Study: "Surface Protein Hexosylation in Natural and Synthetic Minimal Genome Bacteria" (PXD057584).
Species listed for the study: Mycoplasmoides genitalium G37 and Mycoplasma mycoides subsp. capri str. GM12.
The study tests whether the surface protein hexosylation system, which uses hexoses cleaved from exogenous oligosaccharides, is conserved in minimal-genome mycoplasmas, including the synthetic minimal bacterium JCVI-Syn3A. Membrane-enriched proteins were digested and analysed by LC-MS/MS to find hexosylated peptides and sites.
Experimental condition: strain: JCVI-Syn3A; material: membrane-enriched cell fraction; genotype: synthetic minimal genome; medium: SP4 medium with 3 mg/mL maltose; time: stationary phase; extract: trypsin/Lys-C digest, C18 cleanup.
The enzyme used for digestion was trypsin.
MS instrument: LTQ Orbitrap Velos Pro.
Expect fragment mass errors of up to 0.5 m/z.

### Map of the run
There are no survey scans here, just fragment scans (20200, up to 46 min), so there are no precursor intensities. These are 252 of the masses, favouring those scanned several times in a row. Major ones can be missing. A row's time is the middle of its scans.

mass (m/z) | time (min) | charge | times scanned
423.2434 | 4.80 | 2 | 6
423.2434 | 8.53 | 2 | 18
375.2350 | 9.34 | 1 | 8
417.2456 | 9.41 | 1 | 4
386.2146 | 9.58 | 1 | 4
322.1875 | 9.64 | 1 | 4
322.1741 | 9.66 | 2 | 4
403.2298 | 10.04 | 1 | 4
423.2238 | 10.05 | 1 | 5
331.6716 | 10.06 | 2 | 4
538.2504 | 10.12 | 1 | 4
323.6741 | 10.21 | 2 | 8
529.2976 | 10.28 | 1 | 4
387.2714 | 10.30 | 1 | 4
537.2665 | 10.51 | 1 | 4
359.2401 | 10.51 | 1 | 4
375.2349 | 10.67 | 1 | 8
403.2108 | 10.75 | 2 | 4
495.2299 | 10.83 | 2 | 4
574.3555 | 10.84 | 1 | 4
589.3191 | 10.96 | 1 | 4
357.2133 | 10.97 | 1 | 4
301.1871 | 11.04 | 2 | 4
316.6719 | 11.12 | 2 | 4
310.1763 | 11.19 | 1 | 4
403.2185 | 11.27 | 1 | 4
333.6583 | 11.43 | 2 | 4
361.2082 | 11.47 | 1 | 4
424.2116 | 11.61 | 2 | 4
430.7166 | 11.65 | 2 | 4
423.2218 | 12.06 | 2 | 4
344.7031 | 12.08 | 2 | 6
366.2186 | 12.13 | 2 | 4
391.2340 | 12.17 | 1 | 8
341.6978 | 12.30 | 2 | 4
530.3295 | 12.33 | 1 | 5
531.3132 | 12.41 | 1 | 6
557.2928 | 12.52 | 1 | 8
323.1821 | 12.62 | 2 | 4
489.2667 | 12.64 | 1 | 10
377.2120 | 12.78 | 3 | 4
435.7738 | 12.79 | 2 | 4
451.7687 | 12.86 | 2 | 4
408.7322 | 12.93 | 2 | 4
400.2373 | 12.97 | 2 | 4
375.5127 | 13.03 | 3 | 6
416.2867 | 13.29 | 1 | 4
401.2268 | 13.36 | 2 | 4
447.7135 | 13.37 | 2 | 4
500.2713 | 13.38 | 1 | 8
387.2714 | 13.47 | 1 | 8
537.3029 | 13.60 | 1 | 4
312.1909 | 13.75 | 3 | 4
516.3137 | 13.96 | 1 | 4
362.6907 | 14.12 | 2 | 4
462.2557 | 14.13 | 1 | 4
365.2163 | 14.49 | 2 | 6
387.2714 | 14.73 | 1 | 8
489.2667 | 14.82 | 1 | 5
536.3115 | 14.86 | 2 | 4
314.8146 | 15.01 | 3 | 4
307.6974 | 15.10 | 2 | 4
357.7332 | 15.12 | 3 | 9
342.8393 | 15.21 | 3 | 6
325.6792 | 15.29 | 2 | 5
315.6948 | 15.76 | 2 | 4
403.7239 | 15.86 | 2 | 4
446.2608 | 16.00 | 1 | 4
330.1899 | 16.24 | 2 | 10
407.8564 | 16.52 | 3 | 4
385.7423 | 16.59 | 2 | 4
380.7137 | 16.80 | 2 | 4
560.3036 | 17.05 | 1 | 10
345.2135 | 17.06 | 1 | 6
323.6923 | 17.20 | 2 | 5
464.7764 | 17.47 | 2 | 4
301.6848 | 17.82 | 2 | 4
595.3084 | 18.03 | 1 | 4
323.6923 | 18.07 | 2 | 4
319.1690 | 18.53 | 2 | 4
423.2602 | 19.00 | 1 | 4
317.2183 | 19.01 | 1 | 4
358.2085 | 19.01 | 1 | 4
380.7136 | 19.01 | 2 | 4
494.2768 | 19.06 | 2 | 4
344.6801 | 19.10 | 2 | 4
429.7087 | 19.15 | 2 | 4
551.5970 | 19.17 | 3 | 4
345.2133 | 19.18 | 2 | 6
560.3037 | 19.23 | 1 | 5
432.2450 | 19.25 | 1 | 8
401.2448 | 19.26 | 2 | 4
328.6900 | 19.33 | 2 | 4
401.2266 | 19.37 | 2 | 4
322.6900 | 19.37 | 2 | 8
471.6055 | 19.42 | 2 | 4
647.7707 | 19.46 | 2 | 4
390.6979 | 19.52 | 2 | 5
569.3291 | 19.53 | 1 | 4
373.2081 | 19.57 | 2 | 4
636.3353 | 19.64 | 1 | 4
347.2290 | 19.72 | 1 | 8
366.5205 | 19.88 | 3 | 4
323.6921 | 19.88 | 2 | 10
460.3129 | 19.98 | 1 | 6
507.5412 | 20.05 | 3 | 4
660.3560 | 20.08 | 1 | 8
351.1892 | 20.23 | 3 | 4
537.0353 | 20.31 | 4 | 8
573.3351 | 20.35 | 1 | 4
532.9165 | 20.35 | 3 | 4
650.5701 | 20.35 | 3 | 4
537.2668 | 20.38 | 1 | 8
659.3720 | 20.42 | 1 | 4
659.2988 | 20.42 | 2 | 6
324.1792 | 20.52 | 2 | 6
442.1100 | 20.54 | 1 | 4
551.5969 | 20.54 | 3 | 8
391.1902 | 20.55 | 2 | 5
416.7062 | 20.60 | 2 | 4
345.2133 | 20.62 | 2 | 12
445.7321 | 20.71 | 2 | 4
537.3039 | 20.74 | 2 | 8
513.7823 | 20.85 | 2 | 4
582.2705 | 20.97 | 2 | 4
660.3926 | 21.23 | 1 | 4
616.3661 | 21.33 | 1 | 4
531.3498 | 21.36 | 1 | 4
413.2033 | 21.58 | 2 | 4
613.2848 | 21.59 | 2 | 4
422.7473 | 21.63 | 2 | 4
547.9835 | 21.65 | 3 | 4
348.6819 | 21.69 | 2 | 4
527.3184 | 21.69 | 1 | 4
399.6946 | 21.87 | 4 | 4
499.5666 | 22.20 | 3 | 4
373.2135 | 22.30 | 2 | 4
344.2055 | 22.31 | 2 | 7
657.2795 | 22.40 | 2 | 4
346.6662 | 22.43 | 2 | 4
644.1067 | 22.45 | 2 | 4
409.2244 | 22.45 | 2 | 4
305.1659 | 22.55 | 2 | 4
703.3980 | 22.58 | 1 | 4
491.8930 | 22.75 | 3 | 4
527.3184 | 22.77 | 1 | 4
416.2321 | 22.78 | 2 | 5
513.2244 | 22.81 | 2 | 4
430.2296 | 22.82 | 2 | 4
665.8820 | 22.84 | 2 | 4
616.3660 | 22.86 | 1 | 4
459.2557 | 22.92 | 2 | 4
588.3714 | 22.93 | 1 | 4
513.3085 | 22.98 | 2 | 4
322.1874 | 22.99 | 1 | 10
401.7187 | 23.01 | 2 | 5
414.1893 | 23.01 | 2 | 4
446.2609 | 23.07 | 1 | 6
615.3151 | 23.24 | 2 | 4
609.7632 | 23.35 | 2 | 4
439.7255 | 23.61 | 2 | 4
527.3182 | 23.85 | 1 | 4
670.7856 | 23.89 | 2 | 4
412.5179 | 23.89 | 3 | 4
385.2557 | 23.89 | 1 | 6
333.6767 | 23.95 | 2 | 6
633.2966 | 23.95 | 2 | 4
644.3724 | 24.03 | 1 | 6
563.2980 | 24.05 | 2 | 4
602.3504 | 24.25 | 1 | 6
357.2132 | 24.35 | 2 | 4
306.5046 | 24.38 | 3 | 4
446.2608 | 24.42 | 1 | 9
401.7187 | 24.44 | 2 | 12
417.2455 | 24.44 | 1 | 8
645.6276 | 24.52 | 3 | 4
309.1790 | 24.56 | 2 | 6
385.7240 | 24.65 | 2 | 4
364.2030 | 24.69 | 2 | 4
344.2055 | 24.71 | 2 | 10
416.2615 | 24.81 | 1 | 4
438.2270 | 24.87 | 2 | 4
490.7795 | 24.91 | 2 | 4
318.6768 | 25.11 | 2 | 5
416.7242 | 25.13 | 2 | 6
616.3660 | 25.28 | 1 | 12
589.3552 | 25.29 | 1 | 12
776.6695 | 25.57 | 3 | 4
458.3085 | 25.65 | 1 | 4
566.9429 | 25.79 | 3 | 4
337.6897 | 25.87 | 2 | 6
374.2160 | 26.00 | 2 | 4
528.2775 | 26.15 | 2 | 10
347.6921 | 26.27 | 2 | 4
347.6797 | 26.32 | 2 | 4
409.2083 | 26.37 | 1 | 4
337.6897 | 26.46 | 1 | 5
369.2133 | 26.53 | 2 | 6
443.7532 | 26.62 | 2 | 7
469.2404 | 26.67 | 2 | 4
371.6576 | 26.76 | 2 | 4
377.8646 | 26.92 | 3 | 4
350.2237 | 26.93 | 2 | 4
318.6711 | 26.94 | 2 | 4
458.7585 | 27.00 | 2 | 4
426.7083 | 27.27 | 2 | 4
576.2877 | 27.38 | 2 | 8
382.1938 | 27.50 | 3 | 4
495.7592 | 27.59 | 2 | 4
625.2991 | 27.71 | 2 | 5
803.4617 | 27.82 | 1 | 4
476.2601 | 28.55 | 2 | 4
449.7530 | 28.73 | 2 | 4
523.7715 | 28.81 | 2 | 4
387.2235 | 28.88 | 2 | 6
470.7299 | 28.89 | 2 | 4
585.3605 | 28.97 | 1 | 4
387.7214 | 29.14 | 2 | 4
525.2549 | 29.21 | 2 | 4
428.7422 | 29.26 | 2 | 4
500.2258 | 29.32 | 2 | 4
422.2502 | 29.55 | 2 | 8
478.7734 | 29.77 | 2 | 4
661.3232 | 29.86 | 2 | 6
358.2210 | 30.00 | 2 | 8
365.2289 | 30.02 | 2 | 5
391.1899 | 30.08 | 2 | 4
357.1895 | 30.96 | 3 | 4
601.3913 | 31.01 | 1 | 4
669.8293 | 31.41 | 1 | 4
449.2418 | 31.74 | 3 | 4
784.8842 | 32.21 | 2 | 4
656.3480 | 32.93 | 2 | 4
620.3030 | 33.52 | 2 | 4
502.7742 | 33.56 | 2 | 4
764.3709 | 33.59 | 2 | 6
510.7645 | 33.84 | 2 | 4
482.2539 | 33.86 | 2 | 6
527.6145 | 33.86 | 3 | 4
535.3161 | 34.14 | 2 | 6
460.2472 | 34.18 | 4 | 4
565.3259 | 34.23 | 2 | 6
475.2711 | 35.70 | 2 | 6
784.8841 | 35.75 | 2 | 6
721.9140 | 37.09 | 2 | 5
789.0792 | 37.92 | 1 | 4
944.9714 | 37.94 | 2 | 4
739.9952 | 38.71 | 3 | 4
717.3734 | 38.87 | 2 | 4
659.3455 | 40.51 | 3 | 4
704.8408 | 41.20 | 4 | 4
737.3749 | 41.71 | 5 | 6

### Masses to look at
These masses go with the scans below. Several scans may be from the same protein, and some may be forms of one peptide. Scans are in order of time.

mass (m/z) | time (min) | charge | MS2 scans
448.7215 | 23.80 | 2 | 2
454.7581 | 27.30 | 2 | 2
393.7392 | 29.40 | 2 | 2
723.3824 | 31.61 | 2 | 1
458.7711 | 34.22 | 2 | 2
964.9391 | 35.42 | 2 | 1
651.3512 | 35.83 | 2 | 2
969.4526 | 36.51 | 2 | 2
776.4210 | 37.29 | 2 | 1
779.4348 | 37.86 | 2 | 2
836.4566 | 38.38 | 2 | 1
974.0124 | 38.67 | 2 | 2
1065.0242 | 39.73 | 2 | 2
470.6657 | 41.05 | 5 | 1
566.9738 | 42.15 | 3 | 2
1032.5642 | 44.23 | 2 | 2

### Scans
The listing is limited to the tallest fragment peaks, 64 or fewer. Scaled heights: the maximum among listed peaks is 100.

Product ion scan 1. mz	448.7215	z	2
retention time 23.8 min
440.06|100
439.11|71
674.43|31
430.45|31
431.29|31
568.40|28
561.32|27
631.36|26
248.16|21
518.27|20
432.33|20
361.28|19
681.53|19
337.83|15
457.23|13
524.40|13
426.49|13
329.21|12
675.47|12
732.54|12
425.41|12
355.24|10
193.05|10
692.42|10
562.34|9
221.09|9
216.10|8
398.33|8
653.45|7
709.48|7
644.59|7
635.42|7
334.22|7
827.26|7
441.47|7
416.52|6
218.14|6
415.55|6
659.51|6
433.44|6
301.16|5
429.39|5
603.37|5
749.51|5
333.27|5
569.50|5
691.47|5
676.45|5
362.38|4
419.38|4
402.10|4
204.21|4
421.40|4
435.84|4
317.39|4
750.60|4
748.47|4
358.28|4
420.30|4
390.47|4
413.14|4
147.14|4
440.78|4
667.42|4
Best hit: ENEYITK, firm
Assigned peaks: 147.14 (y1); 216.10 (a2); 248.16 (y2); 355.24 (b3-H2O); 361.28 (y3); 362.38 (y3 13C); 440.06 (precursor-H2O++); 518.27 (b4-H2O); 524.40 (y4); 631.36 (b5-H2O); 635.42 (y5-H2O); 653.45 (y5); 749.51 (y6-H2O)

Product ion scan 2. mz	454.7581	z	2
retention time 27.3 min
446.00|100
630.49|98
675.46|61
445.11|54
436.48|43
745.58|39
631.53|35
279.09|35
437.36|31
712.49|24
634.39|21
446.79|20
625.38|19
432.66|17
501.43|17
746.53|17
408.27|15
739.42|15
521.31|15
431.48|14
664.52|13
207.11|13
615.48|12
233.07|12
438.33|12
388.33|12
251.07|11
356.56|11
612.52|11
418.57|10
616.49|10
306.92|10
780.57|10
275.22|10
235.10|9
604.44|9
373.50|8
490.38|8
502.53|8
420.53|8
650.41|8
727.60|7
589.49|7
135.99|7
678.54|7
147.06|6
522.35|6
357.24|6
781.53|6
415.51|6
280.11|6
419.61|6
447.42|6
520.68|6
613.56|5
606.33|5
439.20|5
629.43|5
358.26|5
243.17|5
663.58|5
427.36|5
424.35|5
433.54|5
Best hit: YDELIKK, firm
Assigned peaks: 147.06 (y1); 251.07 (a2); 275.22 (y2); 279.09 (b2); 388.33 (y3); 408.27 (b3); 446.00 (precursor-H2O++); 501.43 (y4); 502.53 (y4 13C); 521.31 (b4); 522.35 (b4 13C); 612.52 (y5-H2O); 630.49 (y5); 631.53 (y5 13C); 634.39 (b5); 727.60 (y6-H2O); 745.58 (y6); 746.53 (y6 13C)

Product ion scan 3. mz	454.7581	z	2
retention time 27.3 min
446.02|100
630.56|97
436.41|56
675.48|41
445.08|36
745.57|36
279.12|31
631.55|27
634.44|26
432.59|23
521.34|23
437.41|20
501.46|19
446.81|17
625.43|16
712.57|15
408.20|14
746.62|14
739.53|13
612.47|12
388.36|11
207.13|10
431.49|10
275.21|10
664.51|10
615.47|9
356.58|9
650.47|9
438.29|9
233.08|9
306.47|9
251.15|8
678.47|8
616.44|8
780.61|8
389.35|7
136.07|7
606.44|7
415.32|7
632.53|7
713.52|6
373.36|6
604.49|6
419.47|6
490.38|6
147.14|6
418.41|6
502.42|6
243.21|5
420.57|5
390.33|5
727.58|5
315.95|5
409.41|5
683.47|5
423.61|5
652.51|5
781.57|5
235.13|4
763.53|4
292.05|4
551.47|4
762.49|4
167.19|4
Same precursor as scan 2 and at about the same time. The peaks in common include scan 2's b4, b5, y1, y2, y3, y4, y5 and y6.
Best hit: YDELIKK, firm
Assigned peaks: 147.14 (y1); 251.15 (a2); 275.21 (y2); 279.12 (b2); 315.95 (y5++); 388.36 (y3); 408.20 (b3); 446.02 (precursor-H2O++); 501.46 (y4); 502.42 (y4 13C); 521.34 (b4); 612.47 (y5-H2O); 630.56 (y5); 631.55 (y5 13C); 634.44 (b5); 727.58 (y6-H2O); 745.57 (y6); 746.62 (y6 13C); 762.49 (b6)

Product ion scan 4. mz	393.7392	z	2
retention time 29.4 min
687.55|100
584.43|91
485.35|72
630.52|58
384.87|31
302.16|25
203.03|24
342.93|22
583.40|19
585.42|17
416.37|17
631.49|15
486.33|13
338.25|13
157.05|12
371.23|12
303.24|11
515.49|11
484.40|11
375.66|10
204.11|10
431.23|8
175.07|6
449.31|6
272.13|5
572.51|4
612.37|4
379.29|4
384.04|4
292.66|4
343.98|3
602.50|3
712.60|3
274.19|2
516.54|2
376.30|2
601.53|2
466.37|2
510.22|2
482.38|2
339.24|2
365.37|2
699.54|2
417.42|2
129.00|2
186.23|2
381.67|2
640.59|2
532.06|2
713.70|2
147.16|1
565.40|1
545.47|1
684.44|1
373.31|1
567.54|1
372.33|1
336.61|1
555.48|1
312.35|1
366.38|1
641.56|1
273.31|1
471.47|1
Best hit: VGDVLVGK, firm
Assigned peaks: 157.05 (b2); 272.13 (b3); 371.23 (b4); 372.33 (b4 13C); 384.87 (precursor-H2O++); 416.37 (y4); 417.42 (y4 13C); 466.37 (b5-H2O); 484.40 (b5); 515.49 (y5); 516.54 (y5 13C); 583.40 (b6); 630.52 (y6); 631.49 (y6 13C); 687.55 (y7)

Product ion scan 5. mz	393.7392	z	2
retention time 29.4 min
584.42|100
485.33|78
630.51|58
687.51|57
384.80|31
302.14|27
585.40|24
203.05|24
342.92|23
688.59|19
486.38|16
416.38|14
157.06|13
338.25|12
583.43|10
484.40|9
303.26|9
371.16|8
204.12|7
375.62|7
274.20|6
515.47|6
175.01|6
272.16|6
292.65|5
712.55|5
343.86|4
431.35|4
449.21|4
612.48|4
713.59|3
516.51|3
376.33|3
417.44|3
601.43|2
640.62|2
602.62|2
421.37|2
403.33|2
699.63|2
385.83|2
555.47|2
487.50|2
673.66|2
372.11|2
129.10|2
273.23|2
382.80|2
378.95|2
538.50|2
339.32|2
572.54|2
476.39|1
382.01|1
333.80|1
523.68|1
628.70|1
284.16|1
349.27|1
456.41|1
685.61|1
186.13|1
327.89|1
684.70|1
The same precursor as scan 4 and at about the same time. Shared peaks include scan 4's b3, b4, b5, b6, y4, y5, y6 and y7.
Best hit: VGDVLVGK, firm
Assigned peaks: 157.06 (b2); 272.16 (b3); 303.26 (y3); 371.16 (b4); 372.11 (b4 13C); 384.80 (precursor-H2O++); 416.38 (y4); 417.44 (y4 13C); 484.40 (b5); 515.47 (y5); 583.43 (b6); 630.51 (y6); 687.51 (y7); 688.59 (y7 13C)

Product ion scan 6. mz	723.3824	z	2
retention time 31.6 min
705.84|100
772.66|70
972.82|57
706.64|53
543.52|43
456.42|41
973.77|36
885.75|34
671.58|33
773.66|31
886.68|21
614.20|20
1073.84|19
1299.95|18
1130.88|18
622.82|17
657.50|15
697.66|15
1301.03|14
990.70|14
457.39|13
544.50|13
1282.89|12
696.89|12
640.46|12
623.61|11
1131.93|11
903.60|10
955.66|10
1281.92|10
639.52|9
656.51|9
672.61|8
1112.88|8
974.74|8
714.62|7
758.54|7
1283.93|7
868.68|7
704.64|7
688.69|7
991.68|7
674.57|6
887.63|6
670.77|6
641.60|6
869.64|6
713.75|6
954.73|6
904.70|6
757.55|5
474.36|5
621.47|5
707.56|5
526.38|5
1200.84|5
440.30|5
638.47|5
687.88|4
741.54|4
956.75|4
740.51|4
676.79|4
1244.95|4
Best hit: SNNGTSLTQSPIVK, firm
Assigned peaks: 456.42 (y4 or b5-H2O); 474.36 (b5); 543.52 (y5); 544.50 (y5 13C); 614.20 (y12-H2O++); 656.51 (b7-H2O); 657.50 (b7-NH3); 671.58 (y6); 672.61 (y6 13C); 674.57 (b7); 714.62 (precursor-H2O++); 757.55 (b8-H2O); 758.54 (b8-NH3); 772.66 (y7); 773.66 (y7 13C); 868.68 (y8-NH3); 885.75 (y8); 886.68 (y8 13C); 903.60 (b9); 904.70 (b9 13C); 954.73 (y9-H2O); 955.66 (y9-NH3); 956.75 (y9-NH3 13C); 972.82 (y9); 973.77 (y9 13C); 990.70 (b10); 991.68 (b10 13C); 1073.84 (y10); 1112.88 (y11-H2O); 1130.88 (y11); 1131.93 (y11 13C); 1200.84 (b12); 1244.95 (y12); 1281.92 (b13-H2O); 1282.89 (b13-NH3); 1283.93 (b13-NH3 13C); 1299.95 (b13); 1301.03 (b13 13C)

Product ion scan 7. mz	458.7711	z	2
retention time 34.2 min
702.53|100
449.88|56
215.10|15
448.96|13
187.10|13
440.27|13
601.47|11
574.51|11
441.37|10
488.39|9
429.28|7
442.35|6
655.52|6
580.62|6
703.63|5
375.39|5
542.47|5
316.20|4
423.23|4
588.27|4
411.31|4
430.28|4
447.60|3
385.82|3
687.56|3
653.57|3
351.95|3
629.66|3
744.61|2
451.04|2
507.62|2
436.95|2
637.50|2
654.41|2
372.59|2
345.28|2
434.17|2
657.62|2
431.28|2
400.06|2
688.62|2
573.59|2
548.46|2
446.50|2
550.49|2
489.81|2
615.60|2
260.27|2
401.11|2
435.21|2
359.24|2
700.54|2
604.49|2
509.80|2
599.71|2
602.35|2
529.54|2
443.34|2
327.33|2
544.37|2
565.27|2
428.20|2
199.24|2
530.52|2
Best hit: DVTIIIDK, firm
Assigned peaks: 187.10 (a2); 215.10 (b2); 316.20 (b3); 375.39 (y3); 411.31 (b4-H2O); 429.28 (b4); 449.88 (precursor-H2O++); 488.39 (y4); 542.47 (b5); 601.47 (y5); 602.35 (y5 13C); 637.50 (b6-H2O); 655.52 (b6); 702.53 (y6); 703.63 (y6 13C)

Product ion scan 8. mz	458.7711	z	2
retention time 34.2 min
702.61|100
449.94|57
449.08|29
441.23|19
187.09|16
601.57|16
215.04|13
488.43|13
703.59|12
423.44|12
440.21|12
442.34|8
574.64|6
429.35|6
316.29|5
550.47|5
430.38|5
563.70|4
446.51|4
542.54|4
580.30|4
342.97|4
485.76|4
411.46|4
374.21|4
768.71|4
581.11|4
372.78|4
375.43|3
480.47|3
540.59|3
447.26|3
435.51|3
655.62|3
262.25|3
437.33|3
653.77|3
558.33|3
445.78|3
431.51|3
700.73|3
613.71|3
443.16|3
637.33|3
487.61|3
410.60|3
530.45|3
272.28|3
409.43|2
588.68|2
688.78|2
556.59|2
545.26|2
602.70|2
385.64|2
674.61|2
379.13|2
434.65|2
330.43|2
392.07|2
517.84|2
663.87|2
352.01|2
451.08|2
The same precursor as scan 7 and at about the same time. The peaks in common include scan 7's b2, b3, b4, b5, b6, y4, y5 and y6.
Best hit: DVTIIIDK, good
Assigned peaks: 187.09 (a2); 215.04 (b2); 262.25 (y2); 316.29 (b3); 429.35 (b4); 449.94 (precursor-H2O++); 488.43 (y4); 542.54 (b5); 601.57 (y5); 602.70 (y5 13C); 655.62 (b6); 702.61 (y6); 703.59 (y6 13C)

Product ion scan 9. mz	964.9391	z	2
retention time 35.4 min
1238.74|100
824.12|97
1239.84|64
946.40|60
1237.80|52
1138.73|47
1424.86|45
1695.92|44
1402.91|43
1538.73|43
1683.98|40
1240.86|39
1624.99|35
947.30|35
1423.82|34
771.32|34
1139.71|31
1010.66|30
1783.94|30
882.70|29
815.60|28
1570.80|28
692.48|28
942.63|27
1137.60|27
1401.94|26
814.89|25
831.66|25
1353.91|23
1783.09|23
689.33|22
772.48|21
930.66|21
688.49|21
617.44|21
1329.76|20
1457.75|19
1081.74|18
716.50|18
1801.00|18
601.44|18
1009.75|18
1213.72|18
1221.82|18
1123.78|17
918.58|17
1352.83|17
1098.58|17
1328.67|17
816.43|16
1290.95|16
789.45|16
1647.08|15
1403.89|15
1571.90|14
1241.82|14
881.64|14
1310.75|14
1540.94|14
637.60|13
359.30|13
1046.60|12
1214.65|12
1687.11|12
Best hit: KN(deam)FDADNYEDDEILVK, fair or KNFDADN(deam)YEDDEILVK, speculative
Assigned peaks, taking the likeliest candidate: 359.30 (y3); 601.44 (y5); 692.48 (b6); 716.50 (y6); 789.45 (b7-NH3); 831.66 (y7); 942.63 (y8-H2O); 1098.58 (b9); 1123.78 (y9); 1213.72 (b10); 1214.65 (b10 13C); 1237.80 (y10); 1328.67 (b11); 1352.83 (y11); 1423.82 (y12); 1457.75 (b12); 1538.73 (y13); 1570.80 (b13); 1571.90 (b13 13C); 1683.98 (b14); 1783.94 (y15-NH3); 1801.00 (y15)

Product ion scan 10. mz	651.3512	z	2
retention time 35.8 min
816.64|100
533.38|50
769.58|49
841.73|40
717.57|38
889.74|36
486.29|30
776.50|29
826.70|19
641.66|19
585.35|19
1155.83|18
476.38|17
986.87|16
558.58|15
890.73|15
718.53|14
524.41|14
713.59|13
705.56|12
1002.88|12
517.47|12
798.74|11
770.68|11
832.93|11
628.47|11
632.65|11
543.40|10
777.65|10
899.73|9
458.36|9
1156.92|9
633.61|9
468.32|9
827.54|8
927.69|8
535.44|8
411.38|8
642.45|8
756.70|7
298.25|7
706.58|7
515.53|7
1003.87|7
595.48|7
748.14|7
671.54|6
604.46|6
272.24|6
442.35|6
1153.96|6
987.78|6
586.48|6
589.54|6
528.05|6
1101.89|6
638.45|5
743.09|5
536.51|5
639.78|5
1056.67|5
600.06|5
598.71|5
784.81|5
Best hit: DAEGIVAIGTEVK, firm
Assigned peaks: 298.25 (b3-H2O); 458.36 (a5 or y4-H2O); 468.32 (b5-H2O); 476.38 (y4); 486.29 (b5); 515.53 (y5-H2O); 533.38 (y5); 558.58 (y11++); 585.35 (b6); 586.48 (b6 13C); 628.47 (y6-H2O or a7); 638.45 (b7-H2O); 717.57 (y7); 718.53 (y7 13C); 769.58 (b8); 770.68 (b8 13C); 816.64 (y8); 826.70 (b9); 827.54 (b9 13C); 927.69 (b10); 986.87 (y10); 987.78 (y10 13C); 1056.67 (b11); 1155.83 (b12); 1156.92 (b12 13C)

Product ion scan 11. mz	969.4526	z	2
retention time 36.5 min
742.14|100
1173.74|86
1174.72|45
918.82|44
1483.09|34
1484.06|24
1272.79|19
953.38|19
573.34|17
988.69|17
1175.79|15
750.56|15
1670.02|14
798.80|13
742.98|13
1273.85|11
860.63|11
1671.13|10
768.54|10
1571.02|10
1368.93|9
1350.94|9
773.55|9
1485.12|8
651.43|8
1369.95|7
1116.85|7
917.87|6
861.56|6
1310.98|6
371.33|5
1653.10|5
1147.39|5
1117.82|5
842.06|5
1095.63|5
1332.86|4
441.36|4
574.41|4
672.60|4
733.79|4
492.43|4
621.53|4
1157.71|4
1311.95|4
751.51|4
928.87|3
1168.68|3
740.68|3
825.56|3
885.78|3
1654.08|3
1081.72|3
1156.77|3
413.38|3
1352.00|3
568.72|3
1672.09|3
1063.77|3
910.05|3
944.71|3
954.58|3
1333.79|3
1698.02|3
Best hit: none found

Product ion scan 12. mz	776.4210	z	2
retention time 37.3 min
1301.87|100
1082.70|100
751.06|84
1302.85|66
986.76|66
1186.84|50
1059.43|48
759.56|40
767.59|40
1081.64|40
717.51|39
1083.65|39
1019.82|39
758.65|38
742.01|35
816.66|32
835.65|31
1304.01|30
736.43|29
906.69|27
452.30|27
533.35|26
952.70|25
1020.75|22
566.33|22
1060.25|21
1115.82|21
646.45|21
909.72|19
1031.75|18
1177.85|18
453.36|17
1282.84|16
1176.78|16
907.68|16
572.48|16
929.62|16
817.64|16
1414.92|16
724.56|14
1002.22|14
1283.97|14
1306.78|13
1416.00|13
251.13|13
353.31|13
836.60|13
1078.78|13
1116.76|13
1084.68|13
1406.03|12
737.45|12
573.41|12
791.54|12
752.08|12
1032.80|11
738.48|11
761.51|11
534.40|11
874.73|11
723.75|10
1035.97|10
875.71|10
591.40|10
Compared with scan 10, this peptide measures about 250.14 Da heavier. The peaks in common include that scan's y5, y7, y8 and y10. Moved by the same mass: scan 10's b5 to 736.43 (b7 here), b6 to 835.65 (b8 here), b8 to 1019.82 (b10 here), b10 to 1177.85 (b12 here), b11 to 1306.78 (b13 here).
Best hit: HLDAEGIVAIGTEVK, firm
Assigned peaks: 251.13 (b2); 533.35 (y5); 534.40 (y5 13C); 566.33 (b5); 646.45 (y6); 717.51 (y7); 736.43 (b7); 737.45 (b7 13C); 767.59 (precursor-H2O++); 816.66 (y8); 835.65 (b8); 836.60 (b8 13C); 906.69 (b9); 907.68 (b9 13C); 929.62 (y9); 986.76 (y10); 1019.82 (b10); 1020.75 (b10 13C); 1115.82 (y11); 1116.76 (y11 13C); 1177.85 (b12); 1186.84 (y12); 1301.87 (y13); 1302.85 (y13 13C); 1306.78 (b13); 1406.03 (b14); 1414.92 (y14); 1416.00 (y14 13C)

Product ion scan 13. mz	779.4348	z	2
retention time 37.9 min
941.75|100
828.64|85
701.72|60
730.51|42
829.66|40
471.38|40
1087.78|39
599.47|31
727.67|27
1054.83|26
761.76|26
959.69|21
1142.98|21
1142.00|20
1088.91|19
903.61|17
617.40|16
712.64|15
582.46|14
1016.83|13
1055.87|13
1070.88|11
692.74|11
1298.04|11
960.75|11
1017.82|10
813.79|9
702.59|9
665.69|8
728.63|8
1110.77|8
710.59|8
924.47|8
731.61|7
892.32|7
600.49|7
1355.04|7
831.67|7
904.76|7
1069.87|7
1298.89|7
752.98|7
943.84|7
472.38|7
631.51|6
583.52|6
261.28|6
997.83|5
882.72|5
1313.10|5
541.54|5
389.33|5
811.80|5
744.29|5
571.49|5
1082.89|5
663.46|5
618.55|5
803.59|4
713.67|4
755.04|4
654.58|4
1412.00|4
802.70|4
Best hit: VGPYSLITQQPLGGK, firm
Assigned peaks: 261.28 (y3); 389.33 (a4); 471.38 (y5); 472.38 (y5 13C); 571.49 (y11++); 582.46 (y6-NH3); 583.52 (y6-NH3 13C); 599.47 (y6); 600.49 (y6 13C); 617.40 (b6); 618.55 (b6 13C); 692.74 (y13-H2O++); 701.72 (y13++); 710.59 (y7-NH3); 712.64 (b7-H2O); 713.67 (b7-H2O 13C); 727.67 (y7); 728.63 (y7 13C); 730.51 (b7); 731.61 (b7 13C); 803.59 (a8); 813.79 (b8-H2O); 828.64 (y8); 829.66 (y8 13C); 831.67 (b8); 941.75 (y9); 959.69 (b9); 960.75 (b9 13C); 1054.83 (y10); 1055.87 (y10 13C); 1069.87 (b10-H2O); 1070.88 (b10-NH3); 1087.78 (b10); 1088.91 (b10 13C); 1142.00 (y11); 1298.04 (b12); 1298.89 (b12 13C); 1355.04 (b13); 1412.00 (b14)

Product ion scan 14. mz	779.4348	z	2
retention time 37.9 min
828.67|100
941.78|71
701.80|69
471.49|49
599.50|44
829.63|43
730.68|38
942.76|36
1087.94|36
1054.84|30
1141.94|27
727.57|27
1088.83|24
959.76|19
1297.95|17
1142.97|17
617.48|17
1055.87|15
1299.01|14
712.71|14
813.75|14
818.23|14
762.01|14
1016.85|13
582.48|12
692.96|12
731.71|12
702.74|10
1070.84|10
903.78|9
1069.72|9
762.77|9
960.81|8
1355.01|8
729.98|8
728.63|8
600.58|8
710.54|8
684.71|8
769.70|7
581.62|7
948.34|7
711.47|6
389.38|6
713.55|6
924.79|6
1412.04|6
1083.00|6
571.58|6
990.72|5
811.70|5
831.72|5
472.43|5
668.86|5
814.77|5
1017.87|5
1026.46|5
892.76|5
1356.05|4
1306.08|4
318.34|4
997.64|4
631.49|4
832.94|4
Same precursor as scan 13 and at about the same time. The peaks in common include that scan's y5, y7, y8, y9, y10, y11, y11++ and y13++.
Best hit: VGPYSLITQQPLGGK, firm
Assigned peaks: 389.38 (a4); 471.49 (y5); 472.43 (y5 13C); 571.58 (y11++); 581.62 (y6-H2O); 582.48 (y6-NH3); 599.50 (y6 or b6-H2O); 617.48 (b6); 701.80 (y13++); 710.54 (y7-NH3); 727.57 (y7); 728.63 (y7 13C); 729.98 (y14++); 730.68 (b7); 731.71 (b7 13C); 811.70 (y8-NH3); 813.75 (b8-H2O); 814.77 (b8-H2O 13C); 828.67 (y8); 829.63 (y8 13C); 831.72 (b8); 924.79 (y9-NH3); 941.78 (y9); 942.76 (y9 13C); 959.76 (b9); 960.81 (b9 13C); 1054.84 (y10); 1055.87 (y10 13C); 1069.72 (b10-H2O); 1070.84 (b10-NH3); 1087.94 (b10); 1088.83 (b10 13C); 1141.94 (y11); 1142.97 (y11 13C); 1297.95 (b12); 1299.01 (b12 13C); 1355.01 (b13); 1356.05 (b13 13C); 1412.04 (b14)

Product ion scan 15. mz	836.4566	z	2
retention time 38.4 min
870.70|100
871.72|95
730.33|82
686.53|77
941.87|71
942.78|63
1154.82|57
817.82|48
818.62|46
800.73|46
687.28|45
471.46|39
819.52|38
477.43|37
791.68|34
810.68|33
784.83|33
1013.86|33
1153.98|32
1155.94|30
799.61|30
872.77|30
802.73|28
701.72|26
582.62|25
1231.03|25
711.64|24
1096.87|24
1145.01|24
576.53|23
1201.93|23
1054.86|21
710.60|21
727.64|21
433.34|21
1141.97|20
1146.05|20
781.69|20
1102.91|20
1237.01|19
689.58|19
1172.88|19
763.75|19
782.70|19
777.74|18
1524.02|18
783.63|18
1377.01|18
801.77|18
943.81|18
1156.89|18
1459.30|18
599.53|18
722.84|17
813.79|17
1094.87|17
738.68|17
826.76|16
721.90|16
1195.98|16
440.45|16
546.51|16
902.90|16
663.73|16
Compared with scan 13, the neutral mass is about 114.04 Da heavier. Recurring here: that scan's y6, y7, y9, y10 and y13++.
Best hit: NVGPYSLITQQPLGGK, firm
Assigned peaks: 471.46 (y5 or y9++); 599.53 (y6); 701.72 (y13++); 727.64 (y7); 730.33 (y14++); 941.87 (y9); 1054.86 (y10)

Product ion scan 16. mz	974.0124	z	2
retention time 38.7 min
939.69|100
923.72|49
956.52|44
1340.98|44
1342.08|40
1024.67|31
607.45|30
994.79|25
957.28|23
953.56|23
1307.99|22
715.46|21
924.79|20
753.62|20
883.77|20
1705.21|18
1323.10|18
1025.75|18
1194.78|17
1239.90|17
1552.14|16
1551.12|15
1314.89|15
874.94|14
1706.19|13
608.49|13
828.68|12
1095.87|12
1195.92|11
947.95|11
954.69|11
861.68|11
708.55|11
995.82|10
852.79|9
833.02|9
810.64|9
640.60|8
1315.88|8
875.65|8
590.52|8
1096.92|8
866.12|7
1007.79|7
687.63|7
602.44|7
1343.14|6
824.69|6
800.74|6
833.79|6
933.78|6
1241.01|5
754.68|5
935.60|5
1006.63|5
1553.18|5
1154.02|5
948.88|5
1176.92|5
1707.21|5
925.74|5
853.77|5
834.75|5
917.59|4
Best hit: NKPNSVLGLATGSTPINTY, firm
Assigned peaks: 590.52 (y5-NH3); 607.45 (y5); 608.49 (y5 13C); 640.60 (b6); 708.55 (y6); 753.62 (b7); 754.68 (b7 13C); 810.64 (b8); 852.79 (y8); 853.77 (y8 13C); 883.77 (b18++); 923.72 (b9); 924.79 (b9 13C); 935.60 (y9-H2O); 953.56 (y9); 954.69 (y9 13C); 994.79 (b10); 995.82 (b10 13C); 1006.63 (y10-H2O); 1007.79 (y10-NH3); 1024.67 (y10); 1025.75 (y10 13C); 1095.87 (b11); 1096.92 (b11 13C); 1176.92 (y12-H2O); 1194.78 (y12); 1195.92 (y12 13C); 1239.90 (b13); 1241.01 (b13 13C); 1307.99 (y13); 1340.98 (b14); 1342.08 (b14 13C); 1551.12 (b16); 1552.14 (b16 13C); 1705.21 (y17); 1706.19 (y17 13C)

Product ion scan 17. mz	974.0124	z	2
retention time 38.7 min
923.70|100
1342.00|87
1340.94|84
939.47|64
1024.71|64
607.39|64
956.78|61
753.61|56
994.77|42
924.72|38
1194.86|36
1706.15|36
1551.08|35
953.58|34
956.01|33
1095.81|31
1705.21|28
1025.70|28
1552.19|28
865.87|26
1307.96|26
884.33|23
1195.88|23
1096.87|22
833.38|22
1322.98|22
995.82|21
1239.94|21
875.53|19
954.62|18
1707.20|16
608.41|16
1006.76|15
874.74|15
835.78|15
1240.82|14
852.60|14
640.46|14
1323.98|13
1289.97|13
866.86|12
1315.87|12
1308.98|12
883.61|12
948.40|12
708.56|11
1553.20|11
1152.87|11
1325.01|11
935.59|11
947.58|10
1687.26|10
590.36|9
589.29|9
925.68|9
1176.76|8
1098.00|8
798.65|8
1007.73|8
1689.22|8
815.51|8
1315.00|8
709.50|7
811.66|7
Same precursor as scan 16 and at about the same time. The peaks in common include scan 16's y5, y6, y8, y9, y10, y12, y13 and y17.
Best hit: NKPNSVLGLATGSTPINTY, firm
Assigned peaks: 607.39 (y5); 608.41 (y5 13C); 640.46 (b6); 708.56 (y6); 753.61 (b7); 833.38 (b17++); 852.60 (y8); 923.70 (b9); 924.72 (b9 13C); 935.59 (y9-H2O); 953.58 (y9); 954.62 (y9 13C); 994.77 (b10); 995.82 (b10 13C); 1024.71 (y10); 1025.70 (y10 13C); 1095.81 (b11); 1096.87 (b11 13C); 1152.87 (b12); 1176.76 (y12-H2O); 1194.86 (y12); 1195.88 (y12 13C); 1239.94 (b13); 1240.82 (b13 13C); 1307.96 (y13); 1308.98 (y13 13C); 1322.98 (b14-H2O); 1323.98 (b14-H2O 13C); 1340.94 (b14); 1342.00 (b14 13C); 1551.08 (b16); 1552.19 (b16 13C); 1705.21 (y17); 1706.15 (y17 13C)

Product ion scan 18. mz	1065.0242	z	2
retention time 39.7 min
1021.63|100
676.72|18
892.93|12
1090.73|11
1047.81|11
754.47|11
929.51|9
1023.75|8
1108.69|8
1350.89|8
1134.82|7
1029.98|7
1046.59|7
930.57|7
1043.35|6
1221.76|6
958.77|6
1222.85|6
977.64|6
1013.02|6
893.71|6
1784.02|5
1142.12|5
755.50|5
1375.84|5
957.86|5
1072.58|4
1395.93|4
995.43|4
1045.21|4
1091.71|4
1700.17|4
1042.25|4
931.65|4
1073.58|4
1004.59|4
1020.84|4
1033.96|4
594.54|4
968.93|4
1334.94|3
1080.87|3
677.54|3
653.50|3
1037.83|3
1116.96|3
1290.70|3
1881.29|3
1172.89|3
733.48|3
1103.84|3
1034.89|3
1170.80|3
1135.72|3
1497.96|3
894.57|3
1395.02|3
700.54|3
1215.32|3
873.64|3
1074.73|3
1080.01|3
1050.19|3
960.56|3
Best hit: (cam)-GTTISDFESLPGITGGYQTK, speculative
Assigned peaks: 653.50 (y6); 754.47 (y7); 755.50 (y7 13C); 977.64 (b9-H2O); 995.43 (b9); 1004.59 (y10-NH3); 1021.63 (y10); 1090.73 (b10-H2O); 1091.71 (b10-H2O 13C); 1108.69 (b10); 1134.82 (y11); 1135.72 (y11 13C); 1221.76 (y12); 1222.85 (y12 13C); 1350.89 (y13); 1375.84 (b13); 1497.96 (y14)

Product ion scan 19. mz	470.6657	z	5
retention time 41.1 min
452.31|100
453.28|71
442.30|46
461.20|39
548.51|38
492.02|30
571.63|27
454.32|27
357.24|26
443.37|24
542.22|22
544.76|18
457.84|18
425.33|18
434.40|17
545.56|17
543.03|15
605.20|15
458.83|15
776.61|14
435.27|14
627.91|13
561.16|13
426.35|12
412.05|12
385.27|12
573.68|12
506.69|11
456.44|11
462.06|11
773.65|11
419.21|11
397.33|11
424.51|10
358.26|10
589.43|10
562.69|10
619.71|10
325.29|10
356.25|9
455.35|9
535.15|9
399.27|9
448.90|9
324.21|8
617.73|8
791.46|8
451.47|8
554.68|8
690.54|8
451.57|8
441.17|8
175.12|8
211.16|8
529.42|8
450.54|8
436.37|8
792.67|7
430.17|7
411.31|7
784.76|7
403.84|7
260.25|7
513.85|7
Best hit: MITNETKPILLIDGYHLLHK, firm
Assigned peaks: 397.33 (y3); 403.84 (y10+++); 434.40 (y7++); 442.30 (b4-H2O); 548.51 (y9++); 571.63 (b10++); 589.43 (b5); 627.91 (b11++)

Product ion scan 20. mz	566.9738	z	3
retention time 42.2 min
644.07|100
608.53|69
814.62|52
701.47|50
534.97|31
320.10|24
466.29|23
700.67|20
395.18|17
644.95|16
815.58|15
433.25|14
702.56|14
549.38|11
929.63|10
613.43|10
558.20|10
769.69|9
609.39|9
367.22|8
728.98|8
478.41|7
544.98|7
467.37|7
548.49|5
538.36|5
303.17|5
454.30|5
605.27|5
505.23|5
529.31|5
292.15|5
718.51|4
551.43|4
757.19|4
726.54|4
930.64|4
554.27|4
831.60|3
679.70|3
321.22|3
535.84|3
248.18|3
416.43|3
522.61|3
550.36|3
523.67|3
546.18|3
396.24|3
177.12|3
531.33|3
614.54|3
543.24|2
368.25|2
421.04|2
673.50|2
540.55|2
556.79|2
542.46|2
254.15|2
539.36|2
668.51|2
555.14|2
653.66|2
Best hit: no peptide assigned

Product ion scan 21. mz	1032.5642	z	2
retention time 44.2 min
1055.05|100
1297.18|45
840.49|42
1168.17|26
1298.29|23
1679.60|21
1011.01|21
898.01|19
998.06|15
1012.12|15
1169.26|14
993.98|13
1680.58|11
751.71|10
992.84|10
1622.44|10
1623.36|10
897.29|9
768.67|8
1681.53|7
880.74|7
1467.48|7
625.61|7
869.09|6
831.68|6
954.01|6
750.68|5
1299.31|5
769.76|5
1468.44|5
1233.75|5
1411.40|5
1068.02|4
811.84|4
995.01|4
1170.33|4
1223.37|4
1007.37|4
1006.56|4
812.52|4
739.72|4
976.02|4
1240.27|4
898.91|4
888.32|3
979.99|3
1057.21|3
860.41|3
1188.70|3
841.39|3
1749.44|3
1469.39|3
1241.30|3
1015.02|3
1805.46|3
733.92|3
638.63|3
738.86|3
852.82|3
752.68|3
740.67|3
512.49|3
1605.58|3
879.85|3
Best hit: SALNPDGIELPAD(cam)IIEVIK, speculative or SALNPDGIELPADIIE(cam)VIK, speculative
Assigned peaks, taking the likeliest candidate: 638.63 (b7-NH3); 750.68 (b8-H2O); 751.71 (b8-NH3); 752.68 (b8-NH3 13C); 768.67 (b8); 769.76 (b8 13C); 879.85 (b9-H2O); 880.74 (b9-NH3); 897.29 (y16++); 954.01 (y17++); 992.84 (b10-H2O); 993.98 (b10-NH3); 995.01 (b10-NH3 13C); 1011.01 (b10); 1012.12 (b10 13C); 1055.05 (y9); 1168.17 (y10); 1169.26 (y10 13C); 1297.18 (y11); 1298.29 (y11 13C)

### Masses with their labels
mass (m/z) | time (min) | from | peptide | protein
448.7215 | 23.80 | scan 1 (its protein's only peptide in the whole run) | ENEYITK | Alpha/beta hydrolase fold family protein (A0AAE2JTR6) (rests on one peptide)
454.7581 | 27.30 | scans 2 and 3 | YDELIKK | nagB (or a close relative)
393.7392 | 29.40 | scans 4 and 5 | VGDVLVGK | rpoB
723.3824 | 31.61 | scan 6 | SNNGTSLTQSPIVK | rpoB
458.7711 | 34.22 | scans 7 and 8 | DVTIIIDK | nagB
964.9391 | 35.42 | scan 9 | KN(deam)FDADNYEDDEILVK (site uncertain) | rpoB
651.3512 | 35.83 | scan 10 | DAEGIVAIGTEVK | rpoB
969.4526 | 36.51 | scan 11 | not assigned | -
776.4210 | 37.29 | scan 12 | HLDAEGIVAIGTEVK | rpoB
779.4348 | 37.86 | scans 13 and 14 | VGPYSLITQQPLGGK | rpoB
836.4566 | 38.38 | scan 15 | NVGPYSLITQQPLGGK | rpoB
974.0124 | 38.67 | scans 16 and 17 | NKPNSVLGLATGSTPINTY | nagB
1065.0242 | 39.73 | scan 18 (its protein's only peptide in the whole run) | (cam)-GTTISDFESLPGITGGYQTK (only a guess) | mutM, if the peptide is right (rests on one peptide)
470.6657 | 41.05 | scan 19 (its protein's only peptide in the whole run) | MITNETKPILLIDGYHLLHK | 5'-3' exonuclease (A0AAE2EI51) (rests on one peptide)
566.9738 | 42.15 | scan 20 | not assigned | -
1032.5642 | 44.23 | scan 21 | SALNPDGIELPAD(cam)IIEVIK (only a guess) | rpoB, if the peptide is right

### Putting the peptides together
- Scans 2, 3, 7, 8, 16 and 17: 3 peptides of Glucosamine-6-phosphate deaminase (nagB, Q6MSF4, Mycoplasma mycoides). These scans cover residues 26-44, 113-119 and 225-232 of its 244 residues. 1 of the peptides could also come from a close relative.
- Scans 4, 5, 6, 9, 10, 12, 13, 14 and 15: 7 peptides of DNA-directed RNA polymerase subunit beta (rpoB, Q6MRX6, Mycoplasma mycoides). These scans cover residues 789-802, 894-916, 1128-1143 and 1236-1251 of its 1291 residues. Scan 21 may belong here too.